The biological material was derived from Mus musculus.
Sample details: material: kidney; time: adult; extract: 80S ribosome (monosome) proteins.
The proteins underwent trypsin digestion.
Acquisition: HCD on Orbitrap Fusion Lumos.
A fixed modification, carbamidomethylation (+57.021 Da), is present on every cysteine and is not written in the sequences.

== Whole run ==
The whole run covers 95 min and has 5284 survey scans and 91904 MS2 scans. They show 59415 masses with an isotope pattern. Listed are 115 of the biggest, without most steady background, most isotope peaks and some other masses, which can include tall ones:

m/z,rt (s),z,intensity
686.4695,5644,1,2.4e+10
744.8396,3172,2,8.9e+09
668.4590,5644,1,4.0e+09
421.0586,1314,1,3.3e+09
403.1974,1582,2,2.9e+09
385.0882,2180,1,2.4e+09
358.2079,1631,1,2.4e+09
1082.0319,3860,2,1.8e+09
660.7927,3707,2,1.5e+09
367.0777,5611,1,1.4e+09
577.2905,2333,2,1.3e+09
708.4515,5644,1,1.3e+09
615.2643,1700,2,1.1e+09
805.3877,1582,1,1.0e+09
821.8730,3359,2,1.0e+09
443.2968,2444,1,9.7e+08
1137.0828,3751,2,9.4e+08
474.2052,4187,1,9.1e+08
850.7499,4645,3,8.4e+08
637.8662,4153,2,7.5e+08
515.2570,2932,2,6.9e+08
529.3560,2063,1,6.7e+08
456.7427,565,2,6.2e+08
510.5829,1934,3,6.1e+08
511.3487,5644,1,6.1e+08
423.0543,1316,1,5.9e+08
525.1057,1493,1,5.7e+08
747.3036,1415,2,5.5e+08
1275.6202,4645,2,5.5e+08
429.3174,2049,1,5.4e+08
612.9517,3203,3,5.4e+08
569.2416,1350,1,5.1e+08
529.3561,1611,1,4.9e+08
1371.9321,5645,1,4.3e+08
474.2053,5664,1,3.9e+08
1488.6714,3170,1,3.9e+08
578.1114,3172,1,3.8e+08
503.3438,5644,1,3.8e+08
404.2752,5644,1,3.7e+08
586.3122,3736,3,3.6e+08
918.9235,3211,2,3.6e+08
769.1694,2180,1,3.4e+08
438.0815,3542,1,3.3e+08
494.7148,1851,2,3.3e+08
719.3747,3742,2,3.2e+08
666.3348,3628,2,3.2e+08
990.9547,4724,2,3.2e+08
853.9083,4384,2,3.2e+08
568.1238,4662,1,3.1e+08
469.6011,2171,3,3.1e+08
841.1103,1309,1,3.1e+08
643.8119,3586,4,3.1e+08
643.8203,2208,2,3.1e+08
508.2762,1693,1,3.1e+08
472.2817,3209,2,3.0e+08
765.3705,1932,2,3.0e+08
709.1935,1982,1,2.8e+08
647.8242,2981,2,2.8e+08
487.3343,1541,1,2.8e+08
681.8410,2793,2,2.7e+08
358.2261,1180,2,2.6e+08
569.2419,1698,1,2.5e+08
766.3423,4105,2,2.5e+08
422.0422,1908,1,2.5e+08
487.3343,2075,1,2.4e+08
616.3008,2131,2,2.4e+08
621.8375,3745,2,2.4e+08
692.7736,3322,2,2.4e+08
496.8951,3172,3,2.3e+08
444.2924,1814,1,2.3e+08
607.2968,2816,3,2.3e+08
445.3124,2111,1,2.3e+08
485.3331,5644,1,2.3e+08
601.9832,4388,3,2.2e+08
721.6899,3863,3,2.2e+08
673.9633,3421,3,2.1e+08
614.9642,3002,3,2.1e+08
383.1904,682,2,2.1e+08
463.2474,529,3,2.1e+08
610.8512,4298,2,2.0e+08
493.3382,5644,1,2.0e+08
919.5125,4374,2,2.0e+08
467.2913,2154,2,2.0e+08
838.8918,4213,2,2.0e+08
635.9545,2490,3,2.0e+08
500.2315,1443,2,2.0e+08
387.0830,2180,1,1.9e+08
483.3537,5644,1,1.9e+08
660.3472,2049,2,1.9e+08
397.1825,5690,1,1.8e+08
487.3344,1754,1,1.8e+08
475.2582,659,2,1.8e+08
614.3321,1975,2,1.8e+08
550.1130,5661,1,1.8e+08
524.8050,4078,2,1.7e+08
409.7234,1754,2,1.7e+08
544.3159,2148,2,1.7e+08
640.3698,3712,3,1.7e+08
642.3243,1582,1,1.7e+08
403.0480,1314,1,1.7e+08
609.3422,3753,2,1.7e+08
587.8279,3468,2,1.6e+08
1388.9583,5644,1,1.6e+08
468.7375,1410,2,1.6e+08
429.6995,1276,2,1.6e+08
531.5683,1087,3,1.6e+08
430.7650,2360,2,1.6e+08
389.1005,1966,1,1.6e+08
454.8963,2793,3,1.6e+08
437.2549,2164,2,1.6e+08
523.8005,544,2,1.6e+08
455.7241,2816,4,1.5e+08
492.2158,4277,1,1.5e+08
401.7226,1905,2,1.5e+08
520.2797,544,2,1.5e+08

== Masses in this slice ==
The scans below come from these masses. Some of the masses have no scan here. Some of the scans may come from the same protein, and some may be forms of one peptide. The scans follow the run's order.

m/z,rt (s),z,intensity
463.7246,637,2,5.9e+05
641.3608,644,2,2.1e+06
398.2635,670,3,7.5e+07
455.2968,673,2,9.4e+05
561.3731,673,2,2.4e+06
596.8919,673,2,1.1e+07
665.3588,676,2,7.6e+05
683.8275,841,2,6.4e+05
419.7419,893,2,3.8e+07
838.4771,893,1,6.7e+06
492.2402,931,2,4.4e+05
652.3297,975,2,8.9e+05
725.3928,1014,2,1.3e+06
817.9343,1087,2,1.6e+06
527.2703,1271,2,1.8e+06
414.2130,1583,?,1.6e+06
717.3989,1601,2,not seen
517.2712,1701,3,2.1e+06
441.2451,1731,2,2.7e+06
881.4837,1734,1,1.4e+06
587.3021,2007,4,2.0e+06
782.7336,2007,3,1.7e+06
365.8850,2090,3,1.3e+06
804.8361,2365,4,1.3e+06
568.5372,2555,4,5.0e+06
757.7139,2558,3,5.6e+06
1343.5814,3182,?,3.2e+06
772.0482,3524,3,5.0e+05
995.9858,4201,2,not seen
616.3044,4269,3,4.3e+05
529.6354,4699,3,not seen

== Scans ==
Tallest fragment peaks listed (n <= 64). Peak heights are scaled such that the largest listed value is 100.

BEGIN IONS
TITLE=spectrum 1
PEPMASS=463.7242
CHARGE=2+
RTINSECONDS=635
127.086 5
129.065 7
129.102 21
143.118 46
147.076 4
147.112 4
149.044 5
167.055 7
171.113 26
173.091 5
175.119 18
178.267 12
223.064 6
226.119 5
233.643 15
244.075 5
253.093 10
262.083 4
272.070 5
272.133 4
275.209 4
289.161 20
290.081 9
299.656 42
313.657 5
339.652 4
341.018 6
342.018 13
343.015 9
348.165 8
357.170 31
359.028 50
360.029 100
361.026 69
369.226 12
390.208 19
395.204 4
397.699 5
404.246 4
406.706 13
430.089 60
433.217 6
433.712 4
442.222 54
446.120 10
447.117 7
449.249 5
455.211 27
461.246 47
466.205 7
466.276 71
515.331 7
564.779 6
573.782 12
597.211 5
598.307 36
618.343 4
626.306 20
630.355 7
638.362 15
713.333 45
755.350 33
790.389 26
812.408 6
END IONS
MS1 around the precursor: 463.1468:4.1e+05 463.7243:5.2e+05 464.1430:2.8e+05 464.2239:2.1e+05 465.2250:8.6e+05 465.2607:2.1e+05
Annotated peaks:
175.119	y1+ +R
289.161	y2+ +N
390.208	y3+ +T
461.246	y4+ +A
598.307	y5+ +H
299.656	y5++
713.333	y6+ +D
357.170	y6++
812.408	y7+ +V
406.706	y7++
466.205	b4+
272.133	y2-NH3+
348.165	y6-H2O++
397.699	y7-H2O++
455.211	precursor-NH3++
Proposed peptide: [Carbamyl]-AVDHATNR (probable, 85%)
Source protein: Very long-chain specific acyl-CoA dehydrogenase, mitochondrial (Acadvl, P50544)

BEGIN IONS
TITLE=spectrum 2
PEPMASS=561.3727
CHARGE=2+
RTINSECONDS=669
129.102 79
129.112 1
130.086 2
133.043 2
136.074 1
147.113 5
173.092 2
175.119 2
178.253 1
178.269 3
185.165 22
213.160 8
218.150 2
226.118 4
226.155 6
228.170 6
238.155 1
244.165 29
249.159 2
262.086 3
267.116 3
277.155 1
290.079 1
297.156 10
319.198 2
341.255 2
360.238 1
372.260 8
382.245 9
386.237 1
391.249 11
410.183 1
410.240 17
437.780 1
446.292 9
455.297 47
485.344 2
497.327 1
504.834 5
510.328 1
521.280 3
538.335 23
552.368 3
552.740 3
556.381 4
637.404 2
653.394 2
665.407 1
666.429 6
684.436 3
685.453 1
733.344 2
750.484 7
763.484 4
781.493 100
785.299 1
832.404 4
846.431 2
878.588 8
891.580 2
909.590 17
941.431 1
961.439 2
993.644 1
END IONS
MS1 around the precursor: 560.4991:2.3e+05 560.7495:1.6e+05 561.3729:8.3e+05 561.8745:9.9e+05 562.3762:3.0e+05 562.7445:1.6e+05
Annotated peaks:
147.113	y1+ +K
244.165	y2+ +P
372.260	y3+ +K
485.344	y4+ +I
556.381	y5+ +A
684.436	y6+ +Q
781.493	y7+ +P
391.249	y7++
909.590	y8+ +K
455.297	y8++
504.834	y9++ +V
213.160	b2+ +LV
341.255	b3+ +K
637.404	b6+ +PQA
750.484	b7+ +I
878.588	b8+ +K
129.102	y1-H2O+
130.086	y1-NH3+
226.155	y2-H2O+
185.165	a2+
552.368	precursor-H2O++
226.118	int. PQ
228.170	int. VK
297.156	int. PQA
410.240	int. PQAI
538.335	int. PQAIK
Proposed peptide: LVKPQAIKPK (confident, 99%)
Source protein: Large ribosomal subunit protein eL29 (Rpl29, P47915)

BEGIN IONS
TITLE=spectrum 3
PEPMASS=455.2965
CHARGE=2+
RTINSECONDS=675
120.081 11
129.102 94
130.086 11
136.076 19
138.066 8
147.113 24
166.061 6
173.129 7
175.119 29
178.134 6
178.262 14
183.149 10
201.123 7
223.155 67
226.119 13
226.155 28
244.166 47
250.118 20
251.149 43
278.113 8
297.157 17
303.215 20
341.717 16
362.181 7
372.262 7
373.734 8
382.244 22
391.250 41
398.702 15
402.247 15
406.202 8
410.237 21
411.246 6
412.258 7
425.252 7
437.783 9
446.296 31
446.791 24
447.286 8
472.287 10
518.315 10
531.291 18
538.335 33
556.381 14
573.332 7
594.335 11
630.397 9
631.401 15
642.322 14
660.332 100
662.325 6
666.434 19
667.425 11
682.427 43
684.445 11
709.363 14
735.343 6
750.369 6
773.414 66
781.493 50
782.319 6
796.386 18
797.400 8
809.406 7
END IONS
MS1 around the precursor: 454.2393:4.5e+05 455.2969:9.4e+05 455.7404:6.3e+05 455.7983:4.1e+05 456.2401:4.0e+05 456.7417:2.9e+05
Compared with scan 2, this peptide measures about 212.15 Da lighter. The two peak together, so the shorter may have broken off the longer in the ion source. Shared peaks include that scan's y1+, y2+, y3+, y5+, y6+, y7+ and y7++. Shifted by that mass: scan 2's b6+ to 425.252 (b4+ here), b7+ to 538.335 (b5+ here), b8+ to 666.434 (b6+ here).
Annotated peaks:
147.113	y1+ +K
244.166	y2+ +P
372.262	y3+ +K
556.381	y5+ +AI
684.445	y6+ +Q
781.493	y7+ +P
391.250	y7++
226.155	b2+ +KP
425.252	b4+ +QA
538.335	b5+ +I
666.434	b6+ +K
382.244	b7++ +P
129.102	y1-H2O+
130.086	y1-NH3+
667.425	y6-NH3+
373.734	b7-NH3++
446.296	precursor-H2O++
446.791	precursor-NH3++
297.157	int. PQA
410.237	int. PQAI
Proposed peptide: KPQAIKPK (confident, 99%)
Source protein: Large ribosomal subunit protein eL29 (Rpl29, P47915)

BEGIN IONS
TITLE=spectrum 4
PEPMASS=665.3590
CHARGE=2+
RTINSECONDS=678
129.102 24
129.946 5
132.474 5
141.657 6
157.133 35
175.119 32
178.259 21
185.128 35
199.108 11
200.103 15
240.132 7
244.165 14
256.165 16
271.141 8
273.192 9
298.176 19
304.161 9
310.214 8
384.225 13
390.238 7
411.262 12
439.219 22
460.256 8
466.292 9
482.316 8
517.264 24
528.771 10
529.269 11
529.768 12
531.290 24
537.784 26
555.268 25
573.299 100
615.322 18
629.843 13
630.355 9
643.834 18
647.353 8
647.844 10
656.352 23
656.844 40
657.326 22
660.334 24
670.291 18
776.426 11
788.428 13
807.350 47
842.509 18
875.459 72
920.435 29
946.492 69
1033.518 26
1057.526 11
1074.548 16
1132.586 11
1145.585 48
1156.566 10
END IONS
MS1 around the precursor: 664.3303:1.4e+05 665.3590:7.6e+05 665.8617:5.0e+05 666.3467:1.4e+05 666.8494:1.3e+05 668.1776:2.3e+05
Annotated peaks:
175.119	y1+ +R
304.161	y2+ +E
460.256	y4+ +GV
531.290	y5+ +A
660.334	y6+ +E
788.428	y7+ +K
875.459	y8+ +S
946.492	y9+ +A
1074.548	y10+ +Q
537.784	y10++
1145.585	y11+ +A
573.299	y11++
629.843	y12++ +I
185.128	b2+ +AI
256.165	b3+ +A
384.225	b4+ +Q
1057.526	y10-NH3+
528.771	y10-H2O++
529.269	y10-NH3++
157.133	a2+
656.352	precursor-H2O++
656.844	precursor-NH3++
200.103	int. AQ
271.141	int. AQA
529.768	y10-NH3++ 13C
Proposed peptide: AIAQASKEAGVER (confident, 99%)
Source protein: NADH dehydrogenase [ubiquinone] 1 alpha subcomplex subunit 9, mitochondrial (Ndufa9, Q9DC69)

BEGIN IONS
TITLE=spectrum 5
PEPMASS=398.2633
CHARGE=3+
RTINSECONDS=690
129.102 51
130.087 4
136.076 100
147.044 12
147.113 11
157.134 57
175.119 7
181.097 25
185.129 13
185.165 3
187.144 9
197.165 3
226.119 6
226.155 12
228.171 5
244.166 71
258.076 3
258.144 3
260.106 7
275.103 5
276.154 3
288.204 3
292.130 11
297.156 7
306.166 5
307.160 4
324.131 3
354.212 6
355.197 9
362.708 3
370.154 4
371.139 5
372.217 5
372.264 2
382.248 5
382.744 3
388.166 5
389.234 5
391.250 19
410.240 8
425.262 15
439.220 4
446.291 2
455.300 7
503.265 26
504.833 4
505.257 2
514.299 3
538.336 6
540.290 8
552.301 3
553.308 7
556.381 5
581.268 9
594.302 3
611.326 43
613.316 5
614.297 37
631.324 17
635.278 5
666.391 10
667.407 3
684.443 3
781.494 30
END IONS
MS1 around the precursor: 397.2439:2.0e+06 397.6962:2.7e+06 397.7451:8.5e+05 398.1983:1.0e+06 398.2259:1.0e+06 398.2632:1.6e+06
Relative to scan 2, the neutral mass is about 71.04 Da heavier. The peaks in common include that scan's y2+, y3+, y5+, y6+, y7+, y7++, y8++ and y9++.
Annotated peaks:
147.113	y1+ +K
244.166	y2+ +P
372.264	y3+ +K
556.381	y5+ +AI
684.443	y6+ +Q
781.494	y7+ +P
391.250	y7++
455.300	y8++ +K
504.833	y9++ +V
185.129	b2+ +AL
129.102	y1-H2O+
130.087	y1-NH3+
226.155	y2-H2O+
157.134	a2+
297.156	int. PQA
354.212	int. KPQ
410.240	int. PQAI
538.336	int. PQAIK
Proposed peptide: ALVKPQAIKPK (confident, 99%)
Source protein: Large ribosomal subunit protein eL29 (Rpl29, P47915)

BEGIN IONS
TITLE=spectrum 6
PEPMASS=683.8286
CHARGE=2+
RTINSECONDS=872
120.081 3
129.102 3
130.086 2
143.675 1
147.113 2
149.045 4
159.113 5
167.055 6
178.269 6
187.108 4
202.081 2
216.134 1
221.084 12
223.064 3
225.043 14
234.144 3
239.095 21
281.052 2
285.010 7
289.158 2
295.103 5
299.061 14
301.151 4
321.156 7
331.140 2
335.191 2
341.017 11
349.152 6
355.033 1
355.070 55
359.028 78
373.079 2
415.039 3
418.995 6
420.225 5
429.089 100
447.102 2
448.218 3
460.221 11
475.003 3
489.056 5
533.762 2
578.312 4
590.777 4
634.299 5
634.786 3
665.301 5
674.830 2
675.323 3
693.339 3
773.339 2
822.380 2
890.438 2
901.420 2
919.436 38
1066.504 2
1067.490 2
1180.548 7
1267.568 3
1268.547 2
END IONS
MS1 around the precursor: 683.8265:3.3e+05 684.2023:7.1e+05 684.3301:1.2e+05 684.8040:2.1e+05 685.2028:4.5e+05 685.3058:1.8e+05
Annotated peaks:
147.113	y1+ +K
578.312	y5+
693.339	y6+ +D
822.380	y7+ +E
919.436	y8+ +P
460.221	y8++
1066.504	y9+ +F
1180.548	y11+ +GG
590.777	y11++
1267.568	y12+ +S
634.299	y12++
187.108	b2+ +VS
301.151	b4+ +GG
448.218	b5+ +F
129.102	y1-H2O+
130.086	y1-NH3+
901.420	y8-H2O+
159.113	a2+
216.134	a3+
420.225	a5+
202.081	int. SGG
349.152	int. SGGF
120.081	imm F
Proposed peptide: VSGGFPEDSSKEK (confident, 99%)
Source protein: Syntaxin-7 (Stx7, O70439)

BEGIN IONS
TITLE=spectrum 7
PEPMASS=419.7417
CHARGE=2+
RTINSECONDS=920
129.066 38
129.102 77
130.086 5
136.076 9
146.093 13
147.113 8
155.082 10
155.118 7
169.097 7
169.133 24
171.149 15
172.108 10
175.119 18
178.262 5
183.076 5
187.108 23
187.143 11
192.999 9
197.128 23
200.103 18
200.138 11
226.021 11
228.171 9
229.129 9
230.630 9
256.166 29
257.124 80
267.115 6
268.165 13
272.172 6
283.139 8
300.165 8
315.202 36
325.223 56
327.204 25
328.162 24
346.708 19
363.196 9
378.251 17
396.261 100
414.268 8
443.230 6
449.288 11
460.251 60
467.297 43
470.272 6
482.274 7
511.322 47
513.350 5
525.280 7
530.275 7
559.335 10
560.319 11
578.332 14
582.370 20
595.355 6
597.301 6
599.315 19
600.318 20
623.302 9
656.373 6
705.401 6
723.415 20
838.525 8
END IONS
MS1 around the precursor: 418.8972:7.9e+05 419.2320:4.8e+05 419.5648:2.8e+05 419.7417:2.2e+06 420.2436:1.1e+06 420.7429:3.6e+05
Annotated peaks:
187.108	y2+ +AP
315.202	y3+ +K
414.268	y4+ +V
511.322	y5+ +P
256.166	y5++
129.066	b2+ +GA
257.124	b3+ +Q
328.162	b4+ +A
723.415	b8+
169.097	y2-H2O+
396.261	y4-H2O+
705.401	b8-H2O+
229.129	a3+
300.165	a4+
268.165	int. APV
325.223	int. PVK
Proposed peptide: GAQAPVKAP (confident, 99%)
Source protein: Large ribosomal subunit protein eL29 (Rpl29, P47915)

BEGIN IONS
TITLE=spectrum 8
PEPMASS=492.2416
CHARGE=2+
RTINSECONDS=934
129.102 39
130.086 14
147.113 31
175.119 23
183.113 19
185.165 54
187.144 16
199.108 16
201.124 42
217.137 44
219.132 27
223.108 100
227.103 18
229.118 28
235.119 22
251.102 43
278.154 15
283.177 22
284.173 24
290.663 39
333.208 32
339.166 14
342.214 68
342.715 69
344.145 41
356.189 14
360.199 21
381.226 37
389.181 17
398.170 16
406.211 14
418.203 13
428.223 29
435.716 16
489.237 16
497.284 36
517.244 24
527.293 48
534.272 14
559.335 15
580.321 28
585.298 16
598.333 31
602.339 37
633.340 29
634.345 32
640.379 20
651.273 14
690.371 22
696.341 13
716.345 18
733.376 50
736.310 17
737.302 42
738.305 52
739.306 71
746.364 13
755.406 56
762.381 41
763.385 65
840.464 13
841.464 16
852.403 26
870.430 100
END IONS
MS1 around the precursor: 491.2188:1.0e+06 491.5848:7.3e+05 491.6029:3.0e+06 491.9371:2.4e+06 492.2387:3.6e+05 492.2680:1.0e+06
Annotated peaks:
175.119	y1+ +R
360.199	y3+ +GQ
602.339	y5+ +AK[Carbamyl]
733.376	y6+ +M
251.102	b2+ +SY
716.345	y6-NH3+
223.108	a2+
Proposed peptide: SYMAK[Carbamyl]GQR (possible, 40%)
Source protein: Large ribosomal subunit protein eL29 (Rpl29, P47915), if the peptide is right

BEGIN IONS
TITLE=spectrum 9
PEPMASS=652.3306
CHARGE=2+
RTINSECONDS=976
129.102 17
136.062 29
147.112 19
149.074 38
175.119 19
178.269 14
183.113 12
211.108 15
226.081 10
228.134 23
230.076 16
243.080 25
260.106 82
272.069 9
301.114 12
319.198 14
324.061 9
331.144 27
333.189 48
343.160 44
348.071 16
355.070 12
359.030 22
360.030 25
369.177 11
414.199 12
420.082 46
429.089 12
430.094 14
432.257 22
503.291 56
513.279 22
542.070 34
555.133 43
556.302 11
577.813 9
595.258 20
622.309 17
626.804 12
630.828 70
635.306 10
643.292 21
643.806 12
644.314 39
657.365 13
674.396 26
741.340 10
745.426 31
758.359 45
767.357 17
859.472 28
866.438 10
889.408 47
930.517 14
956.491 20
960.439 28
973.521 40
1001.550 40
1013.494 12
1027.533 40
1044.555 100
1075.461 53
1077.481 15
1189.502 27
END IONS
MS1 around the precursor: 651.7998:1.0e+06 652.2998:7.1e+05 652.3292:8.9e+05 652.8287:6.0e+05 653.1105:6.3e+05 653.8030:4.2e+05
Annotated peaks:
175.119	y1+ +R
333.189	y3+ +SA
432.257	y4+ +V
503.291	y5+ +A
674.396	y6+ +K[Carbamyl]
745.426	y7+ +A
859.472	y8+ +N
973.521	y9+ +N
1044.555	y10+ +A
260.106	b2+ +MQ
331.144	b3+ +A
657.365	y6-NH3+
956.491	y9-NH3+
1027.533	y10-NH3+
243.080	b2-NH3+
Proposed peptide: MQANNAK[Carbamyl]AVSAR (probable, 90%)
Source protein: Large ribosomal subunit protein eL29 (Rpl29, P47915)

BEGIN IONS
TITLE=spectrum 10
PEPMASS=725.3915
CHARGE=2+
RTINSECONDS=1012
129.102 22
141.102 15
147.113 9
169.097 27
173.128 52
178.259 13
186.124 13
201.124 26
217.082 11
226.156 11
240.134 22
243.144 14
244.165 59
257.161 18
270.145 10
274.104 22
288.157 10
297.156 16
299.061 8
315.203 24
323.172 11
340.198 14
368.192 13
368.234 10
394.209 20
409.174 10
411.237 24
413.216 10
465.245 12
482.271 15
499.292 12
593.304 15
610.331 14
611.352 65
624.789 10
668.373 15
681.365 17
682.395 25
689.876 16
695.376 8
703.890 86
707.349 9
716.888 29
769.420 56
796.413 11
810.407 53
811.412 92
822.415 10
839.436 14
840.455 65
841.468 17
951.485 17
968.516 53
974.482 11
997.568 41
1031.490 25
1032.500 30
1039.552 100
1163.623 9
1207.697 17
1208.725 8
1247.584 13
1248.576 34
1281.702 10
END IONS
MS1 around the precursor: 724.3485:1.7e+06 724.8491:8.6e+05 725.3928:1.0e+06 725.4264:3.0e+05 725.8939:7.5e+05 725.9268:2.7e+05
Annotated peaks:
147.113	y1+ +K
244.165	y2+ +P
315.203	y3+ +A
611.352	y6+ +PAQ
682.395	y7+ +A
769.420	y8+ +S
840.455	y9+ +A
968.516	y10+ +Q
1039.552	y11+ +A
1281.702	y13+ +AK[Carbamyl]
689.876	y14++ +P
169.097	b2+ +AP
240.134	b3+ +A
411.237	b4+ +K[Carbamyl]
482.271	b5+ +A
610.331	b6+ +Q
681.365	b7+ +A
839.436	b9+ +SA
129.102	y1-H2O+
226.156	y2-H2O+
951.485	y10-NH3+
394.209	b4-NH3+
465.245	b5-NH3+
593.304	b6-NH3+
822.415	b9-NH3+
141.102	a2+
716.888	precursor-NH3++
243.144	int. AK[Carbamyl]
297.156	int. PAQ
340.198	int. PAK[Carbamyl]
368.192	int. APAQ
Proposed peptide: APAK[Carbamyl]AQASAPAQAPK (probable, 90%)
Source protein: Large ribosomal subunit protein eL29 (Rpl29, P47915)

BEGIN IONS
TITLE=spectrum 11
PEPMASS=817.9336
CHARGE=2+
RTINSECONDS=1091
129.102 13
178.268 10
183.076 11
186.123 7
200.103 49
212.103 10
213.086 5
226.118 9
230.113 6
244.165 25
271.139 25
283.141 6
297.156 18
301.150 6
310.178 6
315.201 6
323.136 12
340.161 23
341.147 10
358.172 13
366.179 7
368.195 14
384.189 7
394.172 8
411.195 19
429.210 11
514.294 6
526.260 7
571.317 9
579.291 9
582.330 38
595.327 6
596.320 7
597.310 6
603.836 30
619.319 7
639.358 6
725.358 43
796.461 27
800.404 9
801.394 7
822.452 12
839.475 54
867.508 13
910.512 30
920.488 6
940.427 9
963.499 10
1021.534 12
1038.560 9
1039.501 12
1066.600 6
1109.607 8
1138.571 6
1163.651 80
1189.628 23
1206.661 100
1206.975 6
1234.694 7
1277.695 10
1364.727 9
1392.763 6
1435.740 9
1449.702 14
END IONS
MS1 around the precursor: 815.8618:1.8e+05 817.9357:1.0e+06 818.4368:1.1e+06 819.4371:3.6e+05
Annotated peaks:
244.165	y2+ +PK
315.201	y3+ +A
514.294	y5+ +AQ
571.317	y6+ +G
839.475	y8+ +PK[Carbamyl]
910.512	y9+ +A
1038.560	y10+ +Q
1109.607	y11+ +A
1206.661	y12+ +P
603.836	y12++
1277.695	y13+ +A
639.358	y13++
1364.727	y14+ +S
1435.740	y15+ +A
200.103	b2+ +AQ
271.139	b3+ +A
358.172	b4+ +S
429.210	b5+ +A
526.260	b6+ +P
725.358	b8+ +AQ
129.102	y1-H2O+
822.452	y8-NH3+
1021.534	y10-NH3+
1189.628	y12-NH3+
595.327	y12-NH3++
183.076	b2-NH3+
340.161	b4-H2O+
341.147	b4-NH3+
411.195	b5-H2O+
579.291	b7-H2O+
212.103	int. ASA-H2O
230.113	int. ASA
297.156	int. PAQ
368.195	int. APAQ
Proposed peptide: AQASAPAQAPK[Carbamyl]GAQAPK (probable, 90%)
Source protein: Large ribosomal subunit protein eL29 (Rpl29, P47915)

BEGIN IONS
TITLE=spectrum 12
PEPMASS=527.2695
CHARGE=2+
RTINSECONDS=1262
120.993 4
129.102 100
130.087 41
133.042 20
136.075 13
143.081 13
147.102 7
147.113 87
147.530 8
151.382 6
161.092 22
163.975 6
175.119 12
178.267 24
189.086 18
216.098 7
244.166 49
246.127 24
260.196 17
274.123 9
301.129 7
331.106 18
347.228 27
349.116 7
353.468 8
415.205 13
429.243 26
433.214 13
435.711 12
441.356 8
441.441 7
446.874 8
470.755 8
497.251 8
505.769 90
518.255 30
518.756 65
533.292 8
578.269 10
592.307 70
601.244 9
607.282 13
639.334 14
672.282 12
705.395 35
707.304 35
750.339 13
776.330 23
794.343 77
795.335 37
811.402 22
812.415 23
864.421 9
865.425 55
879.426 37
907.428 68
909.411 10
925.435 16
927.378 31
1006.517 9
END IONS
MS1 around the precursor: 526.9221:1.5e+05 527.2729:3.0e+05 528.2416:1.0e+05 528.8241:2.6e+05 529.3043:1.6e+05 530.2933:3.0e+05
Annotated peaks:
147.113	y1+ +K
260.196	y2+ +L
347.228	y3+ +S
639.334	y5+ +YE
415.205	b3+ +[Carbamyl]-SQR
578.269	b4+ +Y
794.343	b6+ +ES
907.428	b7+ +L
129.102	y1-H2O+
130.087	y1-NH3+
776.330	b6-H2O+
518.756	precursor-NH3++
136.075	imm Y
Proposed peptide: [Carbamyl]-SQRYESLK (likely, 80%)
Source protein: Large ribosomal subunit protein eL29 (Rpl29, P47915), if the peptide is right

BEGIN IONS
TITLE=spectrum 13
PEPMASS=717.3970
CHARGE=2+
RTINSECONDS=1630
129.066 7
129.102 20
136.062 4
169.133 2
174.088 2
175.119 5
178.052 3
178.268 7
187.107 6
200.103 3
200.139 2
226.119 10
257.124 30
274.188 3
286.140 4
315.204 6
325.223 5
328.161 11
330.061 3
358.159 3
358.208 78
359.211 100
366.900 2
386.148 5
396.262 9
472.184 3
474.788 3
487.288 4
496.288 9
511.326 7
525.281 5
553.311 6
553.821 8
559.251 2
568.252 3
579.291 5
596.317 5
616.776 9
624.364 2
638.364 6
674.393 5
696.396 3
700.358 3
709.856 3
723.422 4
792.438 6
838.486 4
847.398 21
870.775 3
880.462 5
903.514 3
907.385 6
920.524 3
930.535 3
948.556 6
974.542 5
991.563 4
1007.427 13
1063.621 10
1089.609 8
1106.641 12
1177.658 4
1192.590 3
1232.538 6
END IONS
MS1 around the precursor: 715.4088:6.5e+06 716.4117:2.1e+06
Against scan 7, the neutral mass is about 595.31 Da heavier. Recurring here: scan 7's b2+, b3+, b4+, y2+, y3+ and y5+. Shifted by that mass, divided by the ion's charge: scan 7's y5++ to 553.821 (y11++ here).
Annotated peaks:
187.107	y2+ +AP
315.204	y3+ +K
511.326	y5+ +PV
838.486	y9+
1106.641	y11+ +PK[Carbamyl]
553.821	y11++
1177.658	y12+ +A
129.066	b2+ +GA
257.124	b3+ +Q
328.161	b4+ +A
596.317	b6+ +PK[Carbamyl]
396.262	y4-H2O+
1089.609	y11-NH3+
579.291	b6-NH3+
325.223	int. PVK
525.281	int. PK[Carbamyl]GAQ
Proposed peptide: GAQAPK[Carbamyl]GAQAPVKAP (probable, 90%)
Source protein: Large ribosomal subunit protein eL29 (Rpl29, P47915)

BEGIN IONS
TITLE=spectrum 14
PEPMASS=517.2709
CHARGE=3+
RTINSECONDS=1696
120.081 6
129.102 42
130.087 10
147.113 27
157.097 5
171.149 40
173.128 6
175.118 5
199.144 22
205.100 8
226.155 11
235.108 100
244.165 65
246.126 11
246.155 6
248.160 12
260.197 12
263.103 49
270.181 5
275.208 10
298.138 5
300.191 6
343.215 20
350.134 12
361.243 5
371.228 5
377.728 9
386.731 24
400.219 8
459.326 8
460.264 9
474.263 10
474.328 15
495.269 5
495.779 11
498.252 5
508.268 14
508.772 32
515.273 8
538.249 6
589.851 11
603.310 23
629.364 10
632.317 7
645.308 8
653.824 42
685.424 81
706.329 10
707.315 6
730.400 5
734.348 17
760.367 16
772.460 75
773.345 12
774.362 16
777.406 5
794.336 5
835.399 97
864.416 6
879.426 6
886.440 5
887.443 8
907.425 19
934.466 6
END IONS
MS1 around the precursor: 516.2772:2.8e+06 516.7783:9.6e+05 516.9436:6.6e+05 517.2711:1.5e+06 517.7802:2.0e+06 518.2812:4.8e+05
Annotated peaks: none made
Proposed peptide: no peptide assigned

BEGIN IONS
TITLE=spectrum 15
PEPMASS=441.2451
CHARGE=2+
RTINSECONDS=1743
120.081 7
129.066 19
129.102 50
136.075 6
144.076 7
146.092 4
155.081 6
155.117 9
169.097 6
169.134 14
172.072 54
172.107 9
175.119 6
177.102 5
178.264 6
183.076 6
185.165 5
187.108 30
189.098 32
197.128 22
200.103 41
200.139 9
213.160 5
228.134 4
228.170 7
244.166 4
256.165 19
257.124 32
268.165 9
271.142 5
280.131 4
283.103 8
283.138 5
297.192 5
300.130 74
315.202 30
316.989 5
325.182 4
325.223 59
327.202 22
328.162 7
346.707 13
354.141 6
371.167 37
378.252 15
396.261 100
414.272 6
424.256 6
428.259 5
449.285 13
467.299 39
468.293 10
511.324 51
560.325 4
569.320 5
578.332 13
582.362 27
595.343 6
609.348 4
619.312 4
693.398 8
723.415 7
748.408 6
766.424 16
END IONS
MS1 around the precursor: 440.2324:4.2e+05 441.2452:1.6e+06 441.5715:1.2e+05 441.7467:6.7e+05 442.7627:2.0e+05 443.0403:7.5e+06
Against scan 7, this peptide measures about 43.01 Da heavier. The peaks in common include scan 7's y2+, y3+, y4+, y5+ and y5++. Shifted by that mass: scan 7's b2+ to 172.072, b3+ to 300.130, b4+ to 371.167, b8+ to 766.424.
Annotated peaks:
187.108	y2+ +AP
315.202	y3+ +K
414.272	y4+ +V
511.324	y5+ +P
256.165	y5++
582.362	y6+ +A
172.072	b2+ +[Carbamyl]-GA
300.130	b3+ +Q
371.167	b4+ +A
766.424	b8+
169.097	y2-H2O+
297.192	y3-H2O+
396.261	y4-H2O+
693.398	y7-NH3+
283.103	b3-NH3+
354.141	b4-NH3+
748.408	b8-H2O+
144.076	a2+
268.165	int. APV
271.142	int. AQA
325.223	int. PVK
Proposed peptide: [Carbamyl]-GAQAPVKAP (probable, 90%)
Source protein: Large ribosomal subunit protein eL29 (Rpl29, P47915)

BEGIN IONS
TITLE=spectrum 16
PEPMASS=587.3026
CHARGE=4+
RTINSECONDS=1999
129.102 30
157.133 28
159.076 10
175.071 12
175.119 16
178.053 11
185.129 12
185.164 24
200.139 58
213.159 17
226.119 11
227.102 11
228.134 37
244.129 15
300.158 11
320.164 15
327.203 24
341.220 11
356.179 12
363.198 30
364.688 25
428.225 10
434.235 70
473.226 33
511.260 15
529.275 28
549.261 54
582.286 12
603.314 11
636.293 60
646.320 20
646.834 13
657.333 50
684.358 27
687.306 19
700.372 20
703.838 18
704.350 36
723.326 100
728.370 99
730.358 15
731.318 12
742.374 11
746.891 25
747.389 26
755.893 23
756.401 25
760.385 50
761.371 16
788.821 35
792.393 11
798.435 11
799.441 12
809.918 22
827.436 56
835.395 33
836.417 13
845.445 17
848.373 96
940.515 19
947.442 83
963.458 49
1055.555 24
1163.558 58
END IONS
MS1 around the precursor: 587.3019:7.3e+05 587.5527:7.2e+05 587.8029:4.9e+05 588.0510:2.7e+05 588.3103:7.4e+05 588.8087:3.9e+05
Annotated peaks:
175.119	y1+ +R
363.198	y3+ +ST
434.235	y4+ +A
549.261	y5+ +D
636.293	y6+ +S
723.326	y7+ +S
836.417	y8+ +L
1163.558	y11+ +PET
582.286	y11++
646.320	y12++ +K
703.838	y13++ +D
760.385	y14++ +L
809.918	y15++ +V
845.445	y16++ +A
428.225	b4+
529.275	b5+ +T
657.333	b6+ +Q
728.370	b7+ +A
364.688	b7++
827.436	b8+ +V
940.515	b9+ +L
1055.555	b10+ +D
755.893	b14++
511.260	b5-H2O+
320.164	b6-H2O++
356.179	b7-NH3++
746.891	b14-H2O++
747.389	b14-NH3++
700.372	a7+
799.441	a8+
159.076	int. AS
175.071	int. SS
185.164	int. VL-CO
213.159	int. VL
227.102	int. PE
244.129	int. DK
756.401	b14++ 13C
Proposed peptide: AREATQAVLDKPETLSSDASTR (confident, 99%)
Source protein: Very long-chain specific acyl-CoA dehydrogenase, mitochondrial (Acadvl, P50544)

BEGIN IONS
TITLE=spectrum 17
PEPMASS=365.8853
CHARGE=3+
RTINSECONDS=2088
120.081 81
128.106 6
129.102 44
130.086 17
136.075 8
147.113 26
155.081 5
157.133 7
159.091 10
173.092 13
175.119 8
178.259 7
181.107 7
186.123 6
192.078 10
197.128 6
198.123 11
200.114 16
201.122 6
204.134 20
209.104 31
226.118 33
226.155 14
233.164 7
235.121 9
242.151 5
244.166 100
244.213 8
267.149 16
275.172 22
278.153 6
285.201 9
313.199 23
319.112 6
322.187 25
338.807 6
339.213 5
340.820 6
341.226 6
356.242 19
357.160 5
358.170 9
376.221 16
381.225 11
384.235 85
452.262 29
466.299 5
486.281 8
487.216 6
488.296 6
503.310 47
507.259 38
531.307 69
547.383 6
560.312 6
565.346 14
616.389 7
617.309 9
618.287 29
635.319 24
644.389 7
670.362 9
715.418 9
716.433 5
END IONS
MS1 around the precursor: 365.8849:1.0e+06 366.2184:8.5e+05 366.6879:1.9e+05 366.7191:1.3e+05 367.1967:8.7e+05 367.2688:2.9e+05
Annotated peaks:
147.113	y1+ +K
244.166	y2+ +P
381.225	y3+ +H
452.262	y4+ +A
565.346	y5+ +I
200.114	b1+ +[Carbamyl]-R
313.199	b2+ +L
384.235	b3+ +A
531.307	b4+ +F
644.389	b5+ +I
129.102	y1-H2O+
130.086	y1-NH3+
226.155	y2-H2O+
285.201	a2+
356.242	a3+
503.310	a4+
616.389	a5+
181.107	int. AH-CO
209.104	int. AH
235.121	int. HP
322.187	int. IAH
120.081	imm F
Proposed peptide: [Carbamyl]-RLAFIAHPK (likely, 80%)
Source protein: Large ribosomal subunit protein eL29 (Rpl29, P47915), if the peptide is right

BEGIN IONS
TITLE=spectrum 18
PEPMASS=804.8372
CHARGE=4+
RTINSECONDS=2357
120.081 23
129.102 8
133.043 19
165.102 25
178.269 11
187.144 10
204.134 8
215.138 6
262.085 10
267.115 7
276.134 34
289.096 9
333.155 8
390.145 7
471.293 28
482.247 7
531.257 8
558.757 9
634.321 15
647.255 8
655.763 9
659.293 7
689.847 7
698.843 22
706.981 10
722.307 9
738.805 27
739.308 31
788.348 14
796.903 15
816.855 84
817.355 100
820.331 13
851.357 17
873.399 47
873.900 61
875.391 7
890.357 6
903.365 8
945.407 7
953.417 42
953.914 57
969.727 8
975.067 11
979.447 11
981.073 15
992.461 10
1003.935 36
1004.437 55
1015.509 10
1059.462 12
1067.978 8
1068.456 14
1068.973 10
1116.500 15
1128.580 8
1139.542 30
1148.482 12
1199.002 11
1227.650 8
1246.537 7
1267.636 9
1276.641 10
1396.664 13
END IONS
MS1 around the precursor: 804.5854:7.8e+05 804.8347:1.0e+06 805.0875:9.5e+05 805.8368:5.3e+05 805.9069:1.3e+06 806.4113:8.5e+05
Annotated peaks:
722.307	y5+
851.357	y6+ +E
979.447	y7+ +K
1116.500	y8+ +H
558.757	y8++
738.805	y11++ +CAE
788.348	y12++ +V
816.855	y13++ +G
873.399	y14++ +L
953.417	y15++ +C
1003.935	y16++ +T
1067.978	y17++ +Q
276.134	b2+ +FQ
333.155	b3+ +G
531.257	b5+ +PT
820.331	b7+ +CE
1059.462	y17-NH3++
903.365	b8-H2O+
390.145	int. TCQ
120.081	imm F
133.043	imm C(cam)
739.308	y11++ 13C
817.355	y13++ 13C
873.900	y14++ 13C
953.914	y15++ 13C
1004.437	y16++ 13C
Proposed peptide: FQGPTCETCQTCLGVCAEHKECVQCR with an M+1 precursor (likely, 80%) / FQGPTCETCQ[Deamidated]TCLGVCAEHKECVQCR (unlikely, 5%)
Source protein: Integrin beta-1 (Itgb1, P09055)

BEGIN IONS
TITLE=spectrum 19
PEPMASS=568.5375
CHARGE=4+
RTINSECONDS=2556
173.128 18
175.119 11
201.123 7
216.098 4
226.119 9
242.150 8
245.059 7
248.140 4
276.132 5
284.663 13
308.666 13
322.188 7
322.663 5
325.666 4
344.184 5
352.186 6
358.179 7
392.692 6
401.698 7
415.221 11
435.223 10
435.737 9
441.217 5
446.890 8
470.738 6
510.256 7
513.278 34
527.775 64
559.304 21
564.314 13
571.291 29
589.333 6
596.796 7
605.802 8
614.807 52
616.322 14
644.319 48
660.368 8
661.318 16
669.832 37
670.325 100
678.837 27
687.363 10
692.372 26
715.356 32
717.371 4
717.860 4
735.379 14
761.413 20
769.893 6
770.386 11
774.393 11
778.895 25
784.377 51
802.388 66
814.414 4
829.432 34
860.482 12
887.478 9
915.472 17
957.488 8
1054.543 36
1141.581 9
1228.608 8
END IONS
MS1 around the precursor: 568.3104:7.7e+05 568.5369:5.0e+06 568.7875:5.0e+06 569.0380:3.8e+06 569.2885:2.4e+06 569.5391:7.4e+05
Annotated peaks:
175.119	y1+ +R
322.188	y2+ +F
564.314	y4+ +EL
692.372	y5+ +Q
829.432	y6+ +H
415.221	y6++
957.488	y7+ +Q
1054.543	y8+ +P
527.775	y8++
352.186	y8+++
1141.581	y9+ +S
571.291	y9++
1228.608	y10+ +S
614.807	y10++
678.837	y11++ +Q
735.379	y12++ +L
778.895	y13++ +S
814.414	y14++ +A
513.278	b4+
644.319	b5+ +M
322.663	b5++
715.356	b6+ +A
358.179	b6++
802.388	b7+ +S
401.698	b7++
915.472	b8+ +L
470.738	y7-NH3++
605.802	y10-H2O++
669.832	y11-H2O++
670.325	y11-NH3++
769.893	y13-H2O++
770.386	y13-NH3++
248.140	b4-H2O++
784.377	b7-H2O+
392.692	b7-H2O++
616.322	a5+
687.363	a6+
774.393	a7+
887.478	a8+
173.128	int. SL-CO
201.123	int. SL
216.098	int. QS
226.119	int. PQ
242.150	int. LQ
Proposed peptide: IRENMASLQSSPQHQELFR (confident, 99%)
Source protein: Very long-chain specific acyl-CoA dehydrogenase, mitochondrial (Acadvl, P50544)

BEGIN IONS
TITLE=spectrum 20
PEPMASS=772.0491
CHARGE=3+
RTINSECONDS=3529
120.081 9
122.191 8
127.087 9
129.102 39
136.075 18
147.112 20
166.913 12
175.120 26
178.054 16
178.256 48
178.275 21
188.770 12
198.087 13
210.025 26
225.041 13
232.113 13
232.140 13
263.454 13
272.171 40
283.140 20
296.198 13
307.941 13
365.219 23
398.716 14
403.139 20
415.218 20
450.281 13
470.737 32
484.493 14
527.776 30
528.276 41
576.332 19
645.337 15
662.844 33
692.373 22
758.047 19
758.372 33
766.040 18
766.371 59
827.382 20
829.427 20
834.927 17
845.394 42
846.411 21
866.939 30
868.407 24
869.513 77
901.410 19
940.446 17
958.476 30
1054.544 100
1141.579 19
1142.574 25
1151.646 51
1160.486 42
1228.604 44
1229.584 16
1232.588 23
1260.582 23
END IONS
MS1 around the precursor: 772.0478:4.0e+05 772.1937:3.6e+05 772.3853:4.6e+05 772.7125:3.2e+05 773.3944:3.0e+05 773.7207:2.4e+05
Annotated peaks:
175.120	y1+ +R
692.373	y5+
829.427	y6+ +H
415.218	y6++
1054.544	y8+ +PQ
527.776	y8++
1141.579	y9+ +S
1228.604	y10+ +S
758.372	b6+
845.394	b7+ +S
958.476	b8+ +L
1260.582	b11+ +QSS
940.446	b16++
827.382	b7-H2O+
470.737	b8-H2O++
129.102	a1+
766.040	precursor-H2O+++
766.371	precursor-NH3+++
120.081	imm F
1142.574	y9+ 13C
Proposed peptide: [Carbamyl]-IRENMASLQSSPQHQELFR (possible, 50%)
Source protein: Very long-chain specific acyl-CoA dehydrogenase, mitochondrial (Acadvl, P50544), if the peptide is right

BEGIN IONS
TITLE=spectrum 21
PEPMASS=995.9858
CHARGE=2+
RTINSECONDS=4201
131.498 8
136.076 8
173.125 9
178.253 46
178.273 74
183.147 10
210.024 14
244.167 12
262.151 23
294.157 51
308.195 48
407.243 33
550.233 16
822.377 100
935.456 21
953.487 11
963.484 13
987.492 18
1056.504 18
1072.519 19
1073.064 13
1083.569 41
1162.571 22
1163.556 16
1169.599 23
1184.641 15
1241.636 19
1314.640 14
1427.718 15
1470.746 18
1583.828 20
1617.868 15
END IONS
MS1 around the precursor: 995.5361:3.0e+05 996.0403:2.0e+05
Annotated peaks:
262.151	y2+ +SR
822.377	y8+
935.456	y9+ +L
1072.519	y10+ +H
1314.640	y12+ +NQ
1427.718	y13+ +L
1056.504	b9+
1169.599	b10+ +L
1470.746	b13+ +PGF
173.125	a2+
136.076	imm Y
Proposed peptide: SLEAYLNQHLPGFGSDSR (probable, 90%)
Source protein: Acyl-CoA dehydrogenase family member 11 (Acad11, Q80XL6)

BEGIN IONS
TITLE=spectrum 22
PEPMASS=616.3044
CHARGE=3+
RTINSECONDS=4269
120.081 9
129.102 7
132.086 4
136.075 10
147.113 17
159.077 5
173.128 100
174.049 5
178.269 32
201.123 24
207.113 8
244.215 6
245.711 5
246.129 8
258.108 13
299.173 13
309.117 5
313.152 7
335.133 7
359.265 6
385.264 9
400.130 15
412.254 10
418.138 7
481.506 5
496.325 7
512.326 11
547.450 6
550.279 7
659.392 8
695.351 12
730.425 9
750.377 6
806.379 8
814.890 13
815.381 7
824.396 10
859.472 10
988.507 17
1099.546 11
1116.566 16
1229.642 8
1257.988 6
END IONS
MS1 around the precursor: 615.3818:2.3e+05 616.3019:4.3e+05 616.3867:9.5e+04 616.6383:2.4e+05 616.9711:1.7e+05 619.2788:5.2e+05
Annotated peaks:
147.113	y1+ +K
359.265	y3+ +LV
496.325	y4+ +H
659.392	y5+ +Y
730.425	y6+ +A
859.472	y7+ +E
988.507	y8+ +E
1116.566	y9+ +Q
1229.642	y10+ +I
695.351	y11++ +C
201.123	b2+ +SL
129.102	y1-H2O+
1099.546	y9-NH3+
550.279	y9-NH3++
750.377	y12-H2O++
814.890	y13-H2O++
815.381	y13-NH3++
173.128	a2+
258.108	int. EQ
400.130	int. EQC-H2O
418.138	int. EQC
136.075	imm Y
Proposed peptide: SLEQCIQEEAYHLVK (confident, 99%)
Source protein: unspecific monooxygenase (Cyp2j11, Q3UNV2)

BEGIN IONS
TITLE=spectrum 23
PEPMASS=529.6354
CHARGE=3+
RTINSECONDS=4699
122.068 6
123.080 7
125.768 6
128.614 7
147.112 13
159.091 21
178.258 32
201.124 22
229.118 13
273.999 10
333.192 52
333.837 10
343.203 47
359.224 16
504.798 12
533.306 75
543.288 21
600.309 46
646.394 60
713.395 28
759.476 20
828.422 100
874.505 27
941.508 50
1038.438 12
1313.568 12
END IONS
Annotated peaks:
147.112	y1+ +K
333.192	y2+ +W
533.306	y4+ +SI
646.394	y5+ +I
759.476	y6+ +L
874.505	y7+ +D
543.288	b5+
600.309	b6+ +G
713.395	b7+ +L
828.422	b8+ +D
941.508	b9+ +L
201.124	int. IS
229.118	int. LD
159.091	imm W
Proposed peptide: GTRLDGLDLISIWK (confident, 99%)
Source protein: Alkaline phosphatase, tissue-nonspecific isozyme (Alpl, P09242)

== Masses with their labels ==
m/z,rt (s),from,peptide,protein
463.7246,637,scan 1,[Carbamyl]-AVDHATNR,Acadvl
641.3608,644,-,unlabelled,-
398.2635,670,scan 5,ALVKPQAIKPK,Rpl29
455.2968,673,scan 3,KPQAIKPK,Rpl29
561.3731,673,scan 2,LVKPQAIKPK,Rpl29
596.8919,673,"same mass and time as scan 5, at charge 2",ALVKPQAIKPK,Rpl29
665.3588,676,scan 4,AIAQASKEAGVER,Ndufa9
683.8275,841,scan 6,VSGGFPEDSSKEK,Stx7
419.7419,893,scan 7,GAQAPVKAP,Rpl29
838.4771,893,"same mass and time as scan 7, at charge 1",GAQAPVKAP,Rpl29
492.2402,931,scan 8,SYMAK[Carbamyl]GQR (only a guess),"Rpl29, if the peptide is right"
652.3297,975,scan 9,MQANNAK[Carbamyl]AVSAR,Rpl29
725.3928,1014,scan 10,APAK[Carbamyl]AQASAPAQAPK,Rpl29
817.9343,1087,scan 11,AQASAPAQAPK[Carbamyl]GAQAPK,Rpl29
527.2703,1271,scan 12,[Carbamyl]-SQRYESLK (uncertain),"Rpl29, if the peptide is right"
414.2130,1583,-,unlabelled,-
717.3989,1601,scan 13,GAQAPK[Carbamyl]GAQAPVKAP,Rpl29
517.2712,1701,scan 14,unlabelled,-
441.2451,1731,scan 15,[Carbamyl]-GAQAPVKAP,Rpl29
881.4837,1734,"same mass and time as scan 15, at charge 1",[Carbamyl]-GAQAPVKAP,Rpl29
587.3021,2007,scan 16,AREATQAVLDKPETLSSDASTR,Acadvl
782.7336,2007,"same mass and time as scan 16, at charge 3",AREATQAVLDKPETLSSDASTR,Acadvl
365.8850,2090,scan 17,[Carbamyl]-RLAFIAHPK (uncertain),"Rpl29, if the peptide is right"
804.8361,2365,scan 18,FQGPTCETCQTCLGVCAEHKECVQCR with an M+1 precursor (uncertain),Itgb1
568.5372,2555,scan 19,IRENMASLQSSPQHQELFR,Acadvl
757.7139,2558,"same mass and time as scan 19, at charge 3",IRENMASLQSSPQHQELFR,Acadvl
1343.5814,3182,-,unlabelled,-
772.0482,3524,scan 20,[Carbamyl]-IRENMASLQSSPQHQELFR (only a guess),"Acadvl, if the peptide is right"
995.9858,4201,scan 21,SLEAYLNQHLPGFGSDSR,Acad11
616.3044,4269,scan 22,SLEQCIQEEAYHLVK,Cyp2j11
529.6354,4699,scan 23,GTRLDGLDLISIWK,Alpl

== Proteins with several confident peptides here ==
- Scans 1, 16 and 19: 3 peptides of Very long-chain specific acyl-CoA dehydrogenase, mitochondrial (Acadvl, P50544). These scans cover residues 42-63, 360-367 and 615-633 of its 656 residues. Scan 20 may belong here too.
- Scans 2, 3, 5, 7, 9, 10, 11, 13 and 15: 8 peptides of Large ribosomal subunit protein eL29 (Rpl29, P47915). These scans cover residues 57-68, 74-84 and 131-160 of its 160 residues. Scans 8, 12 and 17 may belong here too.